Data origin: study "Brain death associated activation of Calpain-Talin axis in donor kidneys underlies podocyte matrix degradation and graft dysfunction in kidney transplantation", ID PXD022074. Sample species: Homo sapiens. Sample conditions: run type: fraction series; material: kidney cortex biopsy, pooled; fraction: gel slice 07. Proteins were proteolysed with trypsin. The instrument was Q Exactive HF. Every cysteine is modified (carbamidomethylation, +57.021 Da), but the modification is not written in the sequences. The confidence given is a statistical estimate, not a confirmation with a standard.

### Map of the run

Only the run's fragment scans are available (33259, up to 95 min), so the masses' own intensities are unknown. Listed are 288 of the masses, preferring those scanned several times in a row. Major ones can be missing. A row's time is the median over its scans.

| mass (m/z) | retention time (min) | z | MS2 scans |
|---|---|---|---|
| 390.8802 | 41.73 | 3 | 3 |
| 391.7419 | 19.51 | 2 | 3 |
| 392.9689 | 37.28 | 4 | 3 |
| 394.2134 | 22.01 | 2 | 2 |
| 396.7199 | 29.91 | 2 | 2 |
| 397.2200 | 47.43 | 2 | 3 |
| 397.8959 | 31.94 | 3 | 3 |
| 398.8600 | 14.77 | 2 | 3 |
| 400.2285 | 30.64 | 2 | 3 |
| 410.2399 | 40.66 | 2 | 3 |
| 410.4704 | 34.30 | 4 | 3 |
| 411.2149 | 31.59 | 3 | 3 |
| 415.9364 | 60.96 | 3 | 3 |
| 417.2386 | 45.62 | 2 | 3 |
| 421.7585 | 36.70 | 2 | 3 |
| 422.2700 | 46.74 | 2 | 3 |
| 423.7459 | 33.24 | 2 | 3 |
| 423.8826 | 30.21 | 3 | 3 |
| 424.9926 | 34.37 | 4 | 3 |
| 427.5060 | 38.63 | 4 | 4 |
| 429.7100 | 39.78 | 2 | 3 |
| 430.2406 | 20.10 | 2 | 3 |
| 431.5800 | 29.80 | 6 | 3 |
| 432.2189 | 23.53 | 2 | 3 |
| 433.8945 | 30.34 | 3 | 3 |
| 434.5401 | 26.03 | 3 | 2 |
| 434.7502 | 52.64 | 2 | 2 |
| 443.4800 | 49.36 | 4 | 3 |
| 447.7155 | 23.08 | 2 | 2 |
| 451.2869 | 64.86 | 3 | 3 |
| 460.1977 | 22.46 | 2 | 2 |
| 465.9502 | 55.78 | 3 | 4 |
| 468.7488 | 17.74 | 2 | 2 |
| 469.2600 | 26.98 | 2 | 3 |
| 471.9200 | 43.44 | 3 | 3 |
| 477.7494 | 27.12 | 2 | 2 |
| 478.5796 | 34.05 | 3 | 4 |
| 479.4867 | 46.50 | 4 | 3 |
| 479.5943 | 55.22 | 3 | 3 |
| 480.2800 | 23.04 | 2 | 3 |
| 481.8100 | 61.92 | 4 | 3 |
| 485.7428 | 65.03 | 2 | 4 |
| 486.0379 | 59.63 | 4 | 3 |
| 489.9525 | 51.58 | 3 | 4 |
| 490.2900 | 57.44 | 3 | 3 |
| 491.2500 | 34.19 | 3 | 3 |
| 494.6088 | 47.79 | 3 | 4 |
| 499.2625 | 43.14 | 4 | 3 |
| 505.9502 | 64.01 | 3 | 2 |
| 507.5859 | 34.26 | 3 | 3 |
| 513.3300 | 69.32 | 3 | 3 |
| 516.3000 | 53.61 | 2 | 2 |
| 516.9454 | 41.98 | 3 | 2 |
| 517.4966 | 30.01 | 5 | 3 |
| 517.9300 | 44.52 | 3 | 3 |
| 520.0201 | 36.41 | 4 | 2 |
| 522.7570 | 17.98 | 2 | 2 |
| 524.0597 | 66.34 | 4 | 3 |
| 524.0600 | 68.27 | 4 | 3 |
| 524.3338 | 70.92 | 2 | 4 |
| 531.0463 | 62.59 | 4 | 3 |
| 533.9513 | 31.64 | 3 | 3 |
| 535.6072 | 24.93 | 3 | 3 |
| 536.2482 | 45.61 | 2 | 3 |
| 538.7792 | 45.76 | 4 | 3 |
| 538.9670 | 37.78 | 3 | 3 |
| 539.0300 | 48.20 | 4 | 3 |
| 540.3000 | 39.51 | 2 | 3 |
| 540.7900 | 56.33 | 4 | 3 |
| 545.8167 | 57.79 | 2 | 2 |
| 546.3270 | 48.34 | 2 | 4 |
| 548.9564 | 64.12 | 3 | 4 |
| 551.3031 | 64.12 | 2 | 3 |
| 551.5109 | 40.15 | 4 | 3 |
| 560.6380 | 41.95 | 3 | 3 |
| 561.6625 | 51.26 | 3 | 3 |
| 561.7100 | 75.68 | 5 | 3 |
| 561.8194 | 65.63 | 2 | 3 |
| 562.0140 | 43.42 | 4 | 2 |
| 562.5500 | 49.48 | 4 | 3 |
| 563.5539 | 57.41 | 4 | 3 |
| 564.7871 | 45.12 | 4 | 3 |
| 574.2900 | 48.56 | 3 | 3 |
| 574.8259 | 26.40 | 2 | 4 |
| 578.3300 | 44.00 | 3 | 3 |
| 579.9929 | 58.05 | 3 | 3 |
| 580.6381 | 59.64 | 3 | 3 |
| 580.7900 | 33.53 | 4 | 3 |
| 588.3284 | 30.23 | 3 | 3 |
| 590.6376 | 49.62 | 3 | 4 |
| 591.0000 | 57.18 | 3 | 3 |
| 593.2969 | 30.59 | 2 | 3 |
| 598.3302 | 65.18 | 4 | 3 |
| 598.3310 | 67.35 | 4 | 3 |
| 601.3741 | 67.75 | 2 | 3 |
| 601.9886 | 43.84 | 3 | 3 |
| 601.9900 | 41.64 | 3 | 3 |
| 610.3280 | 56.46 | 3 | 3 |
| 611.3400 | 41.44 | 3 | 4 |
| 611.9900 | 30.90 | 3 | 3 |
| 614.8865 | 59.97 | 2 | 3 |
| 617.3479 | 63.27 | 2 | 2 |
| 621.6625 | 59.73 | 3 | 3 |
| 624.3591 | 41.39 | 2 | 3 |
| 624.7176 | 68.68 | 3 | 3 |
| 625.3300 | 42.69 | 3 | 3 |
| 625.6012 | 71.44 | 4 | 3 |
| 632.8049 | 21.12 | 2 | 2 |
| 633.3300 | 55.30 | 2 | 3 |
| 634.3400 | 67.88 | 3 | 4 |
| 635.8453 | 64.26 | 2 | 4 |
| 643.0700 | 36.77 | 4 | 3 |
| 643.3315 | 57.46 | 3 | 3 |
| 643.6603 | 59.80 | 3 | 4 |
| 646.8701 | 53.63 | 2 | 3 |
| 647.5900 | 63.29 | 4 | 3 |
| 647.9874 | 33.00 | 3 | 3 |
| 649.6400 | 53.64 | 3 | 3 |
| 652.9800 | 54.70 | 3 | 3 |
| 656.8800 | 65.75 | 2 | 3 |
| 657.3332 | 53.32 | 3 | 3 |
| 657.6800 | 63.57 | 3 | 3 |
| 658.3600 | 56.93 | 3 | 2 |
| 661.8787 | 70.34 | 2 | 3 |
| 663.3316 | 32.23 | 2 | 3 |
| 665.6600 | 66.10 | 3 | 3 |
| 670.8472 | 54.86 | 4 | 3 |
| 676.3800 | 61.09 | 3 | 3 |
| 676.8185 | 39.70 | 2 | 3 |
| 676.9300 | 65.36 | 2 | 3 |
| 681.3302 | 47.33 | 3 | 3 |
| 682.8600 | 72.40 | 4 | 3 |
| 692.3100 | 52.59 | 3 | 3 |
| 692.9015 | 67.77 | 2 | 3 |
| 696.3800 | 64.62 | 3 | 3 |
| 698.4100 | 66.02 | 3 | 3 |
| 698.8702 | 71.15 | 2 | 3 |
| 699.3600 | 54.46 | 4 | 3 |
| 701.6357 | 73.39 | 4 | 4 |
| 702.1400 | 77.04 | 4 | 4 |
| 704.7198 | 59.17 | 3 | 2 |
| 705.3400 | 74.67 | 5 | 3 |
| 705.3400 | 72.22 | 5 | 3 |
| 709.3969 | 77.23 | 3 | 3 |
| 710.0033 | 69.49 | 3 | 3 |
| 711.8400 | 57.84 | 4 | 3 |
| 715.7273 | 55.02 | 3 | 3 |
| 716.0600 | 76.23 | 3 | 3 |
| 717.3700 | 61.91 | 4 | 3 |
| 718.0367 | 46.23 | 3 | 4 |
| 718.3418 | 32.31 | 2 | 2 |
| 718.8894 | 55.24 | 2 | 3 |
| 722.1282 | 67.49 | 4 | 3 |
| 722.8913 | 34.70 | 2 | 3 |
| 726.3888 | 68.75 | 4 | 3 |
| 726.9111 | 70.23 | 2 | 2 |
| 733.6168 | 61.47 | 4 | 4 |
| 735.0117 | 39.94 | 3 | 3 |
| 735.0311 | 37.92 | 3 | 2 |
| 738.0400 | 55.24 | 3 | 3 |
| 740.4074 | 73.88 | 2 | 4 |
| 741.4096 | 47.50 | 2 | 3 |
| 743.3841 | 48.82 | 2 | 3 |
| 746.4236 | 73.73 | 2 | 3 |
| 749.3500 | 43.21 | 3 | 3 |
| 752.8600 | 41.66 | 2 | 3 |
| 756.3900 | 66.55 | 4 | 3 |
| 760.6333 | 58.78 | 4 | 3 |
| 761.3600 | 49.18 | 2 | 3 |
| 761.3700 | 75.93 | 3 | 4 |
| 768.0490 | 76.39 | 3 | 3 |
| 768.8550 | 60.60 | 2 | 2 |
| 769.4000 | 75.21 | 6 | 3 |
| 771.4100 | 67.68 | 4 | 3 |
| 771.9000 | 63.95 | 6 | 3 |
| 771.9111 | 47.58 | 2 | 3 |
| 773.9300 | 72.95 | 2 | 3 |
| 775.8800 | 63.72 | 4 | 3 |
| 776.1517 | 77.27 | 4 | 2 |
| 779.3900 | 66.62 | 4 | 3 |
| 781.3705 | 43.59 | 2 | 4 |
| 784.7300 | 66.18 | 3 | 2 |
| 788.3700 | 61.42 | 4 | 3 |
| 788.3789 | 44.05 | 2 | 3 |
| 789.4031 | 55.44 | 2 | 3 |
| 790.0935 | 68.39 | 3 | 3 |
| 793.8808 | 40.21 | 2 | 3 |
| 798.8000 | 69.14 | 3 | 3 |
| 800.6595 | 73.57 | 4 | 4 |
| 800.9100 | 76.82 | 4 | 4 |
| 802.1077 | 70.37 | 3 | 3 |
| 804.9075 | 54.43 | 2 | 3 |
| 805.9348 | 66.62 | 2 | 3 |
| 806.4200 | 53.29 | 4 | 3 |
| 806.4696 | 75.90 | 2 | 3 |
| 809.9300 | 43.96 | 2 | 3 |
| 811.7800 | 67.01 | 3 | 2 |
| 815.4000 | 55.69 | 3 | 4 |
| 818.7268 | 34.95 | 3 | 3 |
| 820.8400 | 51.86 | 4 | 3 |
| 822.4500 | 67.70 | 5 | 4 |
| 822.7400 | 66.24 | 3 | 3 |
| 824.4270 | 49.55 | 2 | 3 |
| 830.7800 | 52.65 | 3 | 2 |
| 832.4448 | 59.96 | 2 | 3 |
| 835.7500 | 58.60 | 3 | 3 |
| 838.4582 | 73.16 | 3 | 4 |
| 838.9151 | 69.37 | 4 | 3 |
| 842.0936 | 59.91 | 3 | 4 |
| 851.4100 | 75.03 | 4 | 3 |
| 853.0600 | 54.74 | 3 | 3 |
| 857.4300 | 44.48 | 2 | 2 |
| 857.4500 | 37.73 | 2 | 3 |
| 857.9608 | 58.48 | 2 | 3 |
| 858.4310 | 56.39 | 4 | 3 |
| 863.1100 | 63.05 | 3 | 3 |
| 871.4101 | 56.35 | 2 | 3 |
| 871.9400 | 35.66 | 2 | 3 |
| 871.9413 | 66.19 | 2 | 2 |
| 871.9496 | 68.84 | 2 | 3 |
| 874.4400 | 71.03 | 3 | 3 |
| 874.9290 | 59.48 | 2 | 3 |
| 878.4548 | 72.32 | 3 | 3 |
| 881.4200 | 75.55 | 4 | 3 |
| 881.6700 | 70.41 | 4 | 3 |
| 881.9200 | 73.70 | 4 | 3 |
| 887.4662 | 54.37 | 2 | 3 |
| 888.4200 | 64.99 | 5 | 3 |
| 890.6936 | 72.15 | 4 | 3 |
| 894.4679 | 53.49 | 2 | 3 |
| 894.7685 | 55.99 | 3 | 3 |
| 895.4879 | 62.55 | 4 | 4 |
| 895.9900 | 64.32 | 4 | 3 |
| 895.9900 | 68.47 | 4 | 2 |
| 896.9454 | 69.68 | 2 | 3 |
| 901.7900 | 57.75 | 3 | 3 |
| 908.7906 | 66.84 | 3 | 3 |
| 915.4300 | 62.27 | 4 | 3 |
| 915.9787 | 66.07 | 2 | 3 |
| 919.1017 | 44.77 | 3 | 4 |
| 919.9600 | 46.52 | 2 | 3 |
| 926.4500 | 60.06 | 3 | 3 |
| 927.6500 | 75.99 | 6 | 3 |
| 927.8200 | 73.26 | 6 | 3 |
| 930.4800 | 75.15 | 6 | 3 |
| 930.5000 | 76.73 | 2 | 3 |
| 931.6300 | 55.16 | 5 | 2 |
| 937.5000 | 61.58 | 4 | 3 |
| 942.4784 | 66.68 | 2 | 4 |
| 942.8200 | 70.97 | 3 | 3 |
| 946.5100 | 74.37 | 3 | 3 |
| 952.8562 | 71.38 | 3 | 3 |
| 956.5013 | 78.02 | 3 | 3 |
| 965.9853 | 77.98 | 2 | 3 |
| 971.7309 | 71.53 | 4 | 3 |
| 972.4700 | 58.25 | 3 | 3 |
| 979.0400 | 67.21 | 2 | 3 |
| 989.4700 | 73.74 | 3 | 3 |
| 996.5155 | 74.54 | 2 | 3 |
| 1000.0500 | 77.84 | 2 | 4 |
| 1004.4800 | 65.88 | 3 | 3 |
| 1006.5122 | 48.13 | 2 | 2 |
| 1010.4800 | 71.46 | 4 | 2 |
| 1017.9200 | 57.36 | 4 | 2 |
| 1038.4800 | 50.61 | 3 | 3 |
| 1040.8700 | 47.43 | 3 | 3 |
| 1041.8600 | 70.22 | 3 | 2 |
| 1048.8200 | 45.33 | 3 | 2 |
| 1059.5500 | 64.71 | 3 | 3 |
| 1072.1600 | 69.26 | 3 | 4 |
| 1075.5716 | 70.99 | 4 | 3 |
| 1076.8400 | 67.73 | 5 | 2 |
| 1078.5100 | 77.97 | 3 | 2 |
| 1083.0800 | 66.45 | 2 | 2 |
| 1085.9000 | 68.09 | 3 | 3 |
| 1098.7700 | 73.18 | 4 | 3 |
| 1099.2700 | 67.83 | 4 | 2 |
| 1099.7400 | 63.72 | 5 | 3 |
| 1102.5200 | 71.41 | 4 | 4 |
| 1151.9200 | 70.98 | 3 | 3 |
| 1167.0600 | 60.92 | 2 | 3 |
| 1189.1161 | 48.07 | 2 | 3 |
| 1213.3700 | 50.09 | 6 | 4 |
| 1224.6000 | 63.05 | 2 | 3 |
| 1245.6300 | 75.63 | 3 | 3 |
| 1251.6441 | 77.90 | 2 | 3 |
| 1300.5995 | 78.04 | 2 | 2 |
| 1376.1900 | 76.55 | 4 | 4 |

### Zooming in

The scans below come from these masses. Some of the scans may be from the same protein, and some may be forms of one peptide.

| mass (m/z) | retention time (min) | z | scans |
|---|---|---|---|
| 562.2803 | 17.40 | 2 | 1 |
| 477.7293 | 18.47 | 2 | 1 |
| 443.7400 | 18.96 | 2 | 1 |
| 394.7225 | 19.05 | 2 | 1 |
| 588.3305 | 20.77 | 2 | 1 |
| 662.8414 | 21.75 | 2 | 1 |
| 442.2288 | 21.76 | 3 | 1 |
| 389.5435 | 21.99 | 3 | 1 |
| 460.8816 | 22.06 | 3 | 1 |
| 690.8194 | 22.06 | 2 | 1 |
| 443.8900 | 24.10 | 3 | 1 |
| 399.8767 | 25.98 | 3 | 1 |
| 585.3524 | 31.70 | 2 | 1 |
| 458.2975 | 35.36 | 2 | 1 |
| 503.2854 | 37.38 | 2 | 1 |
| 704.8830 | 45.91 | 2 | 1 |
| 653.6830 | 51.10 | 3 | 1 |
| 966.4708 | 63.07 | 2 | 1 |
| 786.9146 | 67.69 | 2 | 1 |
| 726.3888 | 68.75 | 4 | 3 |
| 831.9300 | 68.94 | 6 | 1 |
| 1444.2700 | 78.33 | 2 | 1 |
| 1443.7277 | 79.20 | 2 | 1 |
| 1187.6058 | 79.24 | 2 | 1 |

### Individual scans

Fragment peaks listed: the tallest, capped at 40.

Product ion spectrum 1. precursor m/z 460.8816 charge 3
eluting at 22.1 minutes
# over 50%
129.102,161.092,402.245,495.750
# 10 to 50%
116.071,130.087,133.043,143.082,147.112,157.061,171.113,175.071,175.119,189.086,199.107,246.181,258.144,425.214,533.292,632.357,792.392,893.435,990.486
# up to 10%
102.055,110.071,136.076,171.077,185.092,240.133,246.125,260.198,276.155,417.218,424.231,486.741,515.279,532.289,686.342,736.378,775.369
Best candidate: TSSDPTCVEKEK
Match probability: 99%
Close rivals: none close
Assigned peaks: 102.06 immonium E; 129.10 y1-H2O; 130.09 y1-NH3; 133.04 immonium C(cam); 147.11 y1; 157.06 int(SS-H2O); 161.09 a2; 171.08 b2-H2O; 171.11 int(PT-CO); 175.07 int(SS); 189.09 b2; 199.11 int(PT); 258.14 y2-H2O; 276.16 y2; 486.74 y8-H2O²⁺; 495.75 y8²⁺; 515.28 y4-H2O; 533.29 y4; 632.36 y5; 775.37 y6-NH3; 792.39 y6; 893.44 y7; 990.49 y8

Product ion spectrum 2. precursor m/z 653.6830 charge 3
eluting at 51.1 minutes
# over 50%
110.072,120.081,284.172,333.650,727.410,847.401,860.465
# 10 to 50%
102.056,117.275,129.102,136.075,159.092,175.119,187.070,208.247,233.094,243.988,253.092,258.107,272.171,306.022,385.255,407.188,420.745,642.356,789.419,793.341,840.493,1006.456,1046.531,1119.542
Best candidate: DHSPQLDVNLLGSSVIHK
Match probability: 90%
Close rivals: none close
Assigned peaks: 110.07 immonium H; 129.10 y1-H2O; 253.09 b2; 284.17 y2; 420.75 y8²⁺; 727.41 y7; 793.34 b7; 840.49 y8; 1006.46 b9; 1119.54 b10

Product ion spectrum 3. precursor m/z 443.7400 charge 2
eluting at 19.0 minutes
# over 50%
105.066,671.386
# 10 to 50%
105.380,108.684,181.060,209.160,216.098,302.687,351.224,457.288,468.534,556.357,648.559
Best candidate: SQDVGRPK
Match probability: 90%
Close rivals: none close
Assigned peaks: 216.10 b2; 457.29 y4; 556.36 y5; 671.39 y6

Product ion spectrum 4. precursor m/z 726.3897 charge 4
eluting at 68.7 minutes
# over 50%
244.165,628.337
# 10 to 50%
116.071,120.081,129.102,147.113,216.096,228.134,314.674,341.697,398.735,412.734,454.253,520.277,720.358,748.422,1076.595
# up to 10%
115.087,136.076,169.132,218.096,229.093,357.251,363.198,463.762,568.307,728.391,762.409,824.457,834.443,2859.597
Best candidate: LWLNISPGKDVNADTILHYHQELPK with an M+1 precursor
Match probability: 50%
Close rivals: LWLN(deam)ISPGKDVNADTILHYHQELPK [5%]; anything else [45%]
The extra dalton could be deamidation or an isotope peak.
Assigned peaks (first sequence): 129.10 y1-H2O; 136.08 immonium Y; 147.11 y1; 244.17 y2; 357.25 y3; 762.41 b14²⁺; 824.46 b7

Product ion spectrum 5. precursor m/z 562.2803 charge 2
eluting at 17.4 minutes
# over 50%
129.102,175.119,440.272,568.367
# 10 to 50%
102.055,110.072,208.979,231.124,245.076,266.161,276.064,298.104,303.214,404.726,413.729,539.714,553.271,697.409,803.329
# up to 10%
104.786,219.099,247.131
Best candidate: (pyro)-QADEEKHKR
Match probability: 99%
Close rivals: none close
Assigned peaks: 102.06 immonium E; 110.07 immonium H; 175.12 y1; 245.08 int(DE); 266.16 int(KH); 298.10 b3; 303.21 y2; 404.73 y6-H2O²⁺; 413.73 y6²⁺; 440.27 y3; 553.27 precursor-H2O²⁺; 568.37 y4; 697.41 y5; 803.33 b7-H2O

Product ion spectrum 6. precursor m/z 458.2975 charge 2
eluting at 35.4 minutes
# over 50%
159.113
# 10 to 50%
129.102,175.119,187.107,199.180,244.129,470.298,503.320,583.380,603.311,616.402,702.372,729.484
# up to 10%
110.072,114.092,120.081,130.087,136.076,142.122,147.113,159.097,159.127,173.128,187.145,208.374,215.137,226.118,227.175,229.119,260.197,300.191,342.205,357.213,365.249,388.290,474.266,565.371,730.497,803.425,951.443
Best candidate: SVLLDKIK
Match probability: 99%
Close rivals: none close
Assigned peaks: 129.10 y1-H2O; 130.09 y1-NH3; 147.11 y1; 159.11 a2; 187.11 b2; 199.18 int(LL-CO); 227.18 int(LL); 229.12 int(LD); 244.13 int(DK); 260.20 y2; 300.19 b3; 357.21 int(LDK); 365.25 y6²⁺; 388.29 y3; 470.30 int(LLDK); 503.32 y4; 616.40 y5; 729.48 y6
Apparently also in the isolation window: LTVEEAVR (2+, m/z 458.76): 175.12 y1; 215.14 b2; 474.27 y4; 603.31 y5; 702.37 y6; 803.43 y7

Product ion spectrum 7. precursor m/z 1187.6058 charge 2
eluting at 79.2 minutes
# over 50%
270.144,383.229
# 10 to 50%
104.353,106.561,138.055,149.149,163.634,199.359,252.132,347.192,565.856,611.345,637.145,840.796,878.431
Best candidate: (ac)-LNLLDLDYELAEQLDNIAEK
Match probability: 40%
Close rivals: anything else [60%]
Assigned peaks: 252.13 b2-H2O; 270.14 b2; 347.19 y3; 383.23 b3; 611.35 b5

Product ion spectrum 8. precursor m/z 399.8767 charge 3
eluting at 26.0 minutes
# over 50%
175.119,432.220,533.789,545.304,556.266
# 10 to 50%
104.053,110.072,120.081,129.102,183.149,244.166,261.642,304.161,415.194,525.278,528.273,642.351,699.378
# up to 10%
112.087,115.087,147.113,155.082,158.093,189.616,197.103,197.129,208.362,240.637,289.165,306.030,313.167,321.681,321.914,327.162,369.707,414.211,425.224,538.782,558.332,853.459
Best candidate: MGRGPGPLQER
Match probability: 99%
Close rivals: none close
Assigned peaks: 104.05 immonium M; 112.09 immonium R-NH3; 155.08 int(GP); 158.09 y1-NH3; 175.12 y1; 304.16 y2; 313.17 y5-NH3²⁺; 321.68 y5²⁺; 327.16 b7²⁺; 414.21 y3-H2O; 415.19 y3-NH3; 432.22 y3; 525.28 y10-NH3²⁺; 528.27 y4-NH3; 533.79 y10²⁺; 545.30 y4; 556.27 b6; 642.35 y5; 699.38 y6; 853.46 y8

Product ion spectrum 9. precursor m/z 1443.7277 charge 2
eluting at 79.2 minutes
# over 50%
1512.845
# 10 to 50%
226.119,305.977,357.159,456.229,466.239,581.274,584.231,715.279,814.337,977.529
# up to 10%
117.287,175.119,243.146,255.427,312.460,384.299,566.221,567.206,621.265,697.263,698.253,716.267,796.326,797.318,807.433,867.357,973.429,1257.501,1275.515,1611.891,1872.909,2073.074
Best candidate: (ac)-SNDPQMVAENFVPPLLDAVLIDYQR
Match probability: 25%
Close rivals: anything else [75%]
Assigned peaks: 175.12 y1; 226.12 int(PQ); 357.16 int(PQM); 456.23 int(PQMV); 466.24 y3; 566.22 b5-H2O; 567.21 b5-NH3; 581.27 y4; 584.23 b5; 697.26 b6-H2O; 698.25 b6-NH3; 715.28 b6; 796.33 b7-H2O; 797.32 b7-NH3; 807.43 y6; 814.34 b7; 867.36 b8-H2O; 977.53 y8; 1257.50 b11-H2O; 1275.52 b11; 1512.85 y13; 1611.89 y14; 2073.07 y18

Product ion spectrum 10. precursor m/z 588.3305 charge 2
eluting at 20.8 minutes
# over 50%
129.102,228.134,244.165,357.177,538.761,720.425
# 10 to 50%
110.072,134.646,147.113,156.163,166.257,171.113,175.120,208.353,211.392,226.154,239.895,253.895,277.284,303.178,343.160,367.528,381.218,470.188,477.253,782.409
Best candidate: LNEVPKNHPK
Match probability: 99%
Close rivals: none close
Assigned peaks: 110.07 immonium H; 129.10 y1-H2O; 147.11 y1; 226.15 y2-H2O; 228.13 b2; 244.17 y2; 343.16 int(NEV); 357.18 b3; 477.25 y4-H2O

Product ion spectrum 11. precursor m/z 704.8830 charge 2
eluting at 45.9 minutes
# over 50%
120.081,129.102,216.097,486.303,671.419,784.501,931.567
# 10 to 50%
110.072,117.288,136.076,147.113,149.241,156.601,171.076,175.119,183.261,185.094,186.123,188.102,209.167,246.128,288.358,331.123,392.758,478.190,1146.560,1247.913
Best candidate: NTDFFIGKPTLR
Match probability: 99%
Close rivals: none close
Assigned peaks: 120.08 immonium F; 175.12 y1; 186.12 int(GK); 188.10 a2; 216.10 b2; 331.12 b3; 392.76 y7²⁺; 478.19 b4; 486.30 y4; 671.42 y6; 784.50 y7; 931.57 y8

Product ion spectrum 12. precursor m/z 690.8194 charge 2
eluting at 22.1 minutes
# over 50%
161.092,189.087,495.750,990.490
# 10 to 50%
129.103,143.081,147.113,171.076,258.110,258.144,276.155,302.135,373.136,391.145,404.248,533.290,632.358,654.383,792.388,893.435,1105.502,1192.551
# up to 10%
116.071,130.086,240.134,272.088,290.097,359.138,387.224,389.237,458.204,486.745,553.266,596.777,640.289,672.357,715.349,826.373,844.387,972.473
The same neutral mass as scan 1, in a different charge state and at about the same time. Recurring here: scan 1's y1, y2, y4, y5, y6, y7, y8 and y8²⁺.
Best candidate: TSSDPTCVEKEK
Match probability: 99%
Close rivals: none close
Assigned peaks: 129.10 y1-H2O; 130.09 y1-NH3; 147.11 y1; 161.09 a2; 171.08 b2-H2O; 189.09 b2; 258.11 b3-H2O; 258.14 y2-H2O; 272.09 int(SSD-H2O); 276.16 y2; 290.10 int(SSD); 359.14 int(PTC); 373.14 b4-H2O; 387.22 y3-NH3; 391.15 b4; 404.25 y3; 458.20 int(PTCV); 486.75 y8-H2O²⁺; 495.75 y8²⁺; 533.29 y4; 553.27 y9²⁺; 596.78 y10²⁺; 632.36 y5; 640.29 y11²⁺; 792.39 y6; 893.44 y7; 972.47 y8-H2O; 990.49 y8; 1105.50 b10; 1192.55 y10

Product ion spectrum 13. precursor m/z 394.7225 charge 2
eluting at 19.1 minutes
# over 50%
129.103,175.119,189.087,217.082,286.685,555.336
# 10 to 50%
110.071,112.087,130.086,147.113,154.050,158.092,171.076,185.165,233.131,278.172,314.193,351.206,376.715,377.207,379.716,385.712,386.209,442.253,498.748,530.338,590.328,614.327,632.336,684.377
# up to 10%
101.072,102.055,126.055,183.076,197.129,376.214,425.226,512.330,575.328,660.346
Best candidate: TDLAGRR
Match probability: 30%
Close rivals: anything else [70%]
Assigned peaks: 112.09 immonium R-NH3; 158.09 y1-NH3; 175.12 y1; 189.09 a2; 217.08 b2; 278.17 y5-NH3²⁺; 286.69 y5²⁺; 314.19 y2-NH3; 385.71 precursor-H2O²⁺; 386.21 precursor-NH3²⁺; 442.25 y4-NH3; 555.34 y5-NH3; 614.33 b6

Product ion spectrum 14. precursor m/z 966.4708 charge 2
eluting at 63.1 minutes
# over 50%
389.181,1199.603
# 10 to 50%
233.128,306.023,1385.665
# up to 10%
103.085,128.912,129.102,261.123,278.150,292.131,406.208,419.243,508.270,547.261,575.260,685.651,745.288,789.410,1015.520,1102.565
Best candidate: SAPYQWPSPEAGIELMR
Match probability: 90%
Close rivals: none close
Assigned peaks: 233.13 int(PY-CO); 261.12 int(PY); 292.13 int(YQ); 389.18 int(PYQ); 419.24 y3; 508.27 y9²⁺; 547.26 b5; 575.26 int(PYQW); 1015.52 y9; 1102.57 y10; 1199.60 y11; 1385.67 y12

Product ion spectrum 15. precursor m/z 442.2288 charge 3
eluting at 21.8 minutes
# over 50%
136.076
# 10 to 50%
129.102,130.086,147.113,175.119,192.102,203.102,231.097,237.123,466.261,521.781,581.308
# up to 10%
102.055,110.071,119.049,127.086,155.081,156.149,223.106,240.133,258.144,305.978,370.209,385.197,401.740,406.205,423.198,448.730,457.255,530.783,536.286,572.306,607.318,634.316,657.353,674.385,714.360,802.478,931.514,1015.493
Best candidate: YTEEKERLEK
Match probability: 99%
Close rivals: none close
Assigned peaks: 102.06 immonium E; 129.10 y1-H2O; 130.09 y1-NH3; 136.08 immonium Y; 147.11 y1; 203.10 int(TE-CO); 231.10 int(TE); 237.12 a2; 258.14 y2-H2O; 401.74 y6²⁺; 457.26 y7-H2O²⁺; 466.26 y7²⁺; 521.78 y8-H2O²⁺; 530.78 y8²⁺; 572.31 y9-H2O²⁺; 581.31 y9²⁺; 657.35 y5-NH3; 674.39 y5; 802.48 y6; 931.51 y7

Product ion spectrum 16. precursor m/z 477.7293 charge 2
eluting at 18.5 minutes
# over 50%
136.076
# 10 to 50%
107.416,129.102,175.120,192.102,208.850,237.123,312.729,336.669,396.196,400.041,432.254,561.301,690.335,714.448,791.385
Against scan 15, this peptide measures about 370.22 Da lighter. Moved by the same mass, divided by the ion's charge: scan 15's y6 to 432.25 (y3 here), y7 to 561.30 (y4 here), y9²⁺ to 396.20 (y6²⁺ here).
Best candidate: YTEEKER
Match probability: 99%
Close rivals: none close
Assigned peaks: 136.08 immonium Y; 175.12 y1; 237.12 a2; 336.67 y5-H2O²⁺; 396.20 y6²⁺; 432.25 y3; 561.30 y4; 690.34 y5; 791.39 y6

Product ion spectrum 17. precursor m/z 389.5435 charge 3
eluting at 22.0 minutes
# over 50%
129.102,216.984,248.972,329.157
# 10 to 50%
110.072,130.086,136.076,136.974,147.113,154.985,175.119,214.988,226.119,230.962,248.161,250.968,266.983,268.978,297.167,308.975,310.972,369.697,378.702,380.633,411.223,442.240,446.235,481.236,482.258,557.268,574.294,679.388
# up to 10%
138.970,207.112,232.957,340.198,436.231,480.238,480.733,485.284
Best candidate: RGDLDKAYTK
Match probability: 99%
Close rivals: none close
Assigned peaks: 129.10 y1-H2O; 130.09 y1-NH3; 136.08 immonium Y; 147.11 y1; 248.16 y2; 297.17 y5-NH3²⁺; 329.16 b3; 369.70 b7-H2O²⁺; 378.70 b7²⁺; 411.22 y3; 442.24 b4; 482.26 y4; 557.27 b5

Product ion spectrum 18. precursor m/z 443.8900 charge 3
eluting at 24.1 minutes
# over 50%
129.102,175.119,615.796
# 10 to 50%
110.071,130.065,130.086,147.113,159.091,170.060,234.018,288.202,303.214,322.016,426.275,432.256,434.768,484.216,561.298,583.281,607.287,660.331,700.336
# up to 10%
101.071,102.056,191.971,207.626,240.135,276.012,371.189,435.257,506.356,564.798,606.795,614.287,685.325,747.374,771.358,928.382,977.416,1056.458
Best candidate: VPRDDWEEKR
Match probability: 99%
Close rivals: none close
Assigned peaks: 102.06 immonium E; 159.09 immonium W; 175.12 y1; 207.63 y3-H2O²⁺; 303.21 y2; 432.26 y3; 484.22 int(PRDD); 561.30 y4; 583.28 b5; 606.80 y9-H2O²⁺; 607.29 y9-NH3²⁺; 615.80 y9²⁺; 747.37 y5

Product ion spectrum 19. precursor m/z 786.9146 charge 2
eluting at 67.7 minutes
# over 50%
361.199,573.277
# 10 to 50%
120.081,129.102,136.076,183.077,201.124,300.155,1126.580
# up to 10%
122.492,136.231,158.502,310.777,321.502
Best candidate: ADIFVQNLVPDWR
Match probability: 90%
Close rivals: none close
Assigned peaks: 120.08 immonium F; 300.16 b3; 361.20 y2; 573.28 y4; 1126.58 y9

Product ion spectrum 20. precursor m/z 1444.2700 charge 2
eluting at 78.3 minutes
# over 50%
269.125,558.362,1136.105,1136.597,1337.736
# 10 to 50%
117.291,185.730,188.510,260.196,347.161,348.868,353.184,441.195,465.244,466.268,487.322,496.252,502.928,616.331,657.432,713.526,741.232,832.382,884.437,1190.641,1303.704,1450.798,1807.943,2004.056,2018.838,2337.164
Best candidate: ISTSLNPGNPVNN(deam)QIFLQEYVANLLK
Match probability: 45%
Close rivals: ISTSLNPGNPVN(deam)NQIFLQEYVANLLK [35%]; ISTSLNPGNPVNNQ(deam)IFLQEYVANLLK [10%]
Same sequence; the site is what is uncertain.
Assigned peaks (first sequence): 260.20 y2; 269.13 int(NPG); 465.24 int(PGNPV); 487.32 y4; 558.36 y5; 616.33 b6; 657.43 y6; 884.44 b9; 1136.60 y20²⁺; 1337.74 y11; 1807.94 y15; 2004.06 y17

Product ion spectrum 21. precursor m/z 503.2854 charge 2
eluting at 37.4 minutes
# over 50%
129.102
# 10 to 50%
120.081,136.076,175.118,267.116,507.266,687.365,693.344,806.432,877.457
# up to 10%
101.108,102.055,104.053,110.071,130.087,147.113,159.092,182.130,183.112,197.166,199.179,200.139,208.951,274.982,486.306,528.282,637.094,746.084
Best candidate: KALWFQGR
Match probability: 99%
Close rivals: none close
Assigned peaks: 101.11 a1; 120.08 immonium F; 159.09 immonium W; 175.12 y1; 182.13 b2-H2O; 183.11 b2-NH3; 200.14 b2; 507.27 y4; 693.34 y5; 806.43 y6; 877.46 y7

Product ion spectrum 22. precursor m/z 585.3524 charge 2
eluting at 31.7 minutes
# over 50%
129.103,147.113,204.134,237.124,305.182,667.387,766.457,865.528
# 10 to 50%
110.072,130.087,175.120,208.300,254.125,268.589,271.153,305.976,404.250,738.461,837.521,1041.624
Best candidate: NRPLSVVVTGK
Match probability: 99%
Close rivals: none close
Assigned peaks: 129.10 y1-H2O; 130.09 y1-NH3; 147.11 y1; 204.13 y2; 254.13 b2-NH3; 271.15 b2; 305.18 y3; 404.25 y4; 667.39 b6; 738.46 a7; 766.46 b7; 865.53 b8

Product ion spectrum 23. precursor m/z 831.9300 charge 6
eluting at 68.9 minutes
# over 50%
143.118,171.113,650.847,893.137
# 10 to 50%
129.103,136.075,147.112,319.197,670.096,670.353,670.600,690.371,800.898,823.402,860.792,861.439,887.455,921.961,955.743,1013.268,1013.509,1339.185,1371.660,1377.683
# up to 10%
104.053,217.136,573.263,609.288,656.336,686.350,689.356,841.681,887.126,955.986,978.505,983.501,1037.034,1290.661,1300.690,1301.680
Best candidate: not identified

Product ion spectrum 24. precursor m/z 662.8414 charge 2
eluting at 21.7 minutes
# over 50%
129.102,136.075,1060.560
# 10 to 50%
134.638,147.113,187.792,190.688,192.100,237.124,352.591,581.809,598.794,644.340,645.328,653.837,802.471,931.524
The same neutral mass as scan 15, at another charge and at about the same time. Recurring here: that scan's y1, y6 and y7.
Best candidate: YTEEKERLEK
Match probability: 90%
Close rivals: none close
Assigned peaks: 129.10 y1-H2O; 136.08 immonium Y; 147.11 y1; 237.12 a2; 653.84 precursor-H2O²⁺; 802.47 y6; 931.52 y7; 1060.56 y8

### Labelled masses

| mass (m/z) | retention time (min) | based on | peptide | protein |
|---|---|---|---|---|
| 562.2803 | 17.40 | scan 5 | (pyro)-QADEEKHKR | XPO1 |
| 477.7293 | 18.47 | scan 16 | YTEEKER | AFAP1L2 |
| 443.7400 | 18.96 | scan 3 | SQDVGRPK | UBA7 |
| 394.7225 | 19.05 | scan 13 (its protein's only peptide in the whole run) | TDLAGRR (only a guess) | IFT27, if the peptide is right (rests on one peptide) |
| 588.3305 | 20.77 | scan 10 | LNEVPKNHPK | PKN2 |
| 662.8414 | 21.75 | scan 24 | YTEEKERLEK | AFAP1L2 |
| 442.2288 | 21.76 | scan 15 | YTEEKERLEK | AFAP1L2 |
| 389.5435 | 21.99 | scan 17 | RGDLDKAYTK | EXOC1 |
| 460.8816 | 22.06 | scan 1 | TSSDPTCVEKEK | XPO1 |
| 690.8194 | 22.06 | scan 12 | TSSDPTCVEKEK | XPO1 |
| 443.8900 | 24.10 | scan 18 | VPRDDWEEKR | MATR3 |
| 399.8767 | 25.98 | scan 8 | MGRGPGPLQER | MATR3 |
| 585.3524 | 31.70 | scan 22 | NRPLSVVVTGK | AFAP1L2 |
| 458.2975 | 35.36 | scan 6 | SVLLDKIK | COL6A3 |
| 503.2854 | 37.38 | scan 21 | KALWFQGR | MATR3 |
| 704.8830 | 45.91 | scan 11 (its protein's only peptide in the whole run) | NTDFFIGKPTLR | MGAT5 (rests on one peptide) |
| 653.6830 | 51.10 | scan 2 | DHSPQLDVNLLGSSVIHK | AFAP1L2 |
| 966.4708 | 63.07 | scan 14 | SAPYQWPSPEAGIELMR | AFAP1L2 |
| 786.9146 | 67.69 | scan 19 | ADIFVQNLVPDWR | SLC12A3 |
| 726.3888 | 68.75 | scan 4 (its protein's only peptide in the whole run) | LWLNISPGKDVNADTILHYHQELPK with an M+1 precursor (uncertain) | MYO7B, if the peptide is right (rests on one peptide) |
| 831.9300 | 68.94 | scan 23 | unknown | - |
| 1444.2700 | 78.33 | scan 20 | ISTSLNPGNPVNN(deam)QIFLQEYVANLLK (site uncertain) | XPO1 |
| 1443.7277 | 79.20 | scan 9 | (ac)-SNDPQMVAENFVPPLLDAVLIDYQR (only a guess) | XPO1, if the peptide is right |
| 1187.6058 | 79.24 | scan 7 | (ac)-LNLLDLDYELAEQLDNIAEK (only a guess) | COL6A3, if the peptide is right |

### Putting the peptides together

- Scans 1, 5, 12 and 20: 3 peptides of Exportin-1 (XPO1, O14980). These scans cover residues 113-124, 958-983 and 1044-1052 of its 1071 residues. Scan 9 may belong here too.
- Scans 2, 14, 15, 16, 22 and 24: 5 peptides of Actin filament-associated protein 1-like 2 (AFAP1L2, Q8N4X5). These scans cover residues 158-174, 211-228, 668-677 and 792-802 of its 818 residues.
- Scans 8, 18 and 21: 3 peptides of Matrin-3 (MATR3, P43243). These scans cover residues 173-182, 253-263 and 555-562 of its 847 residues.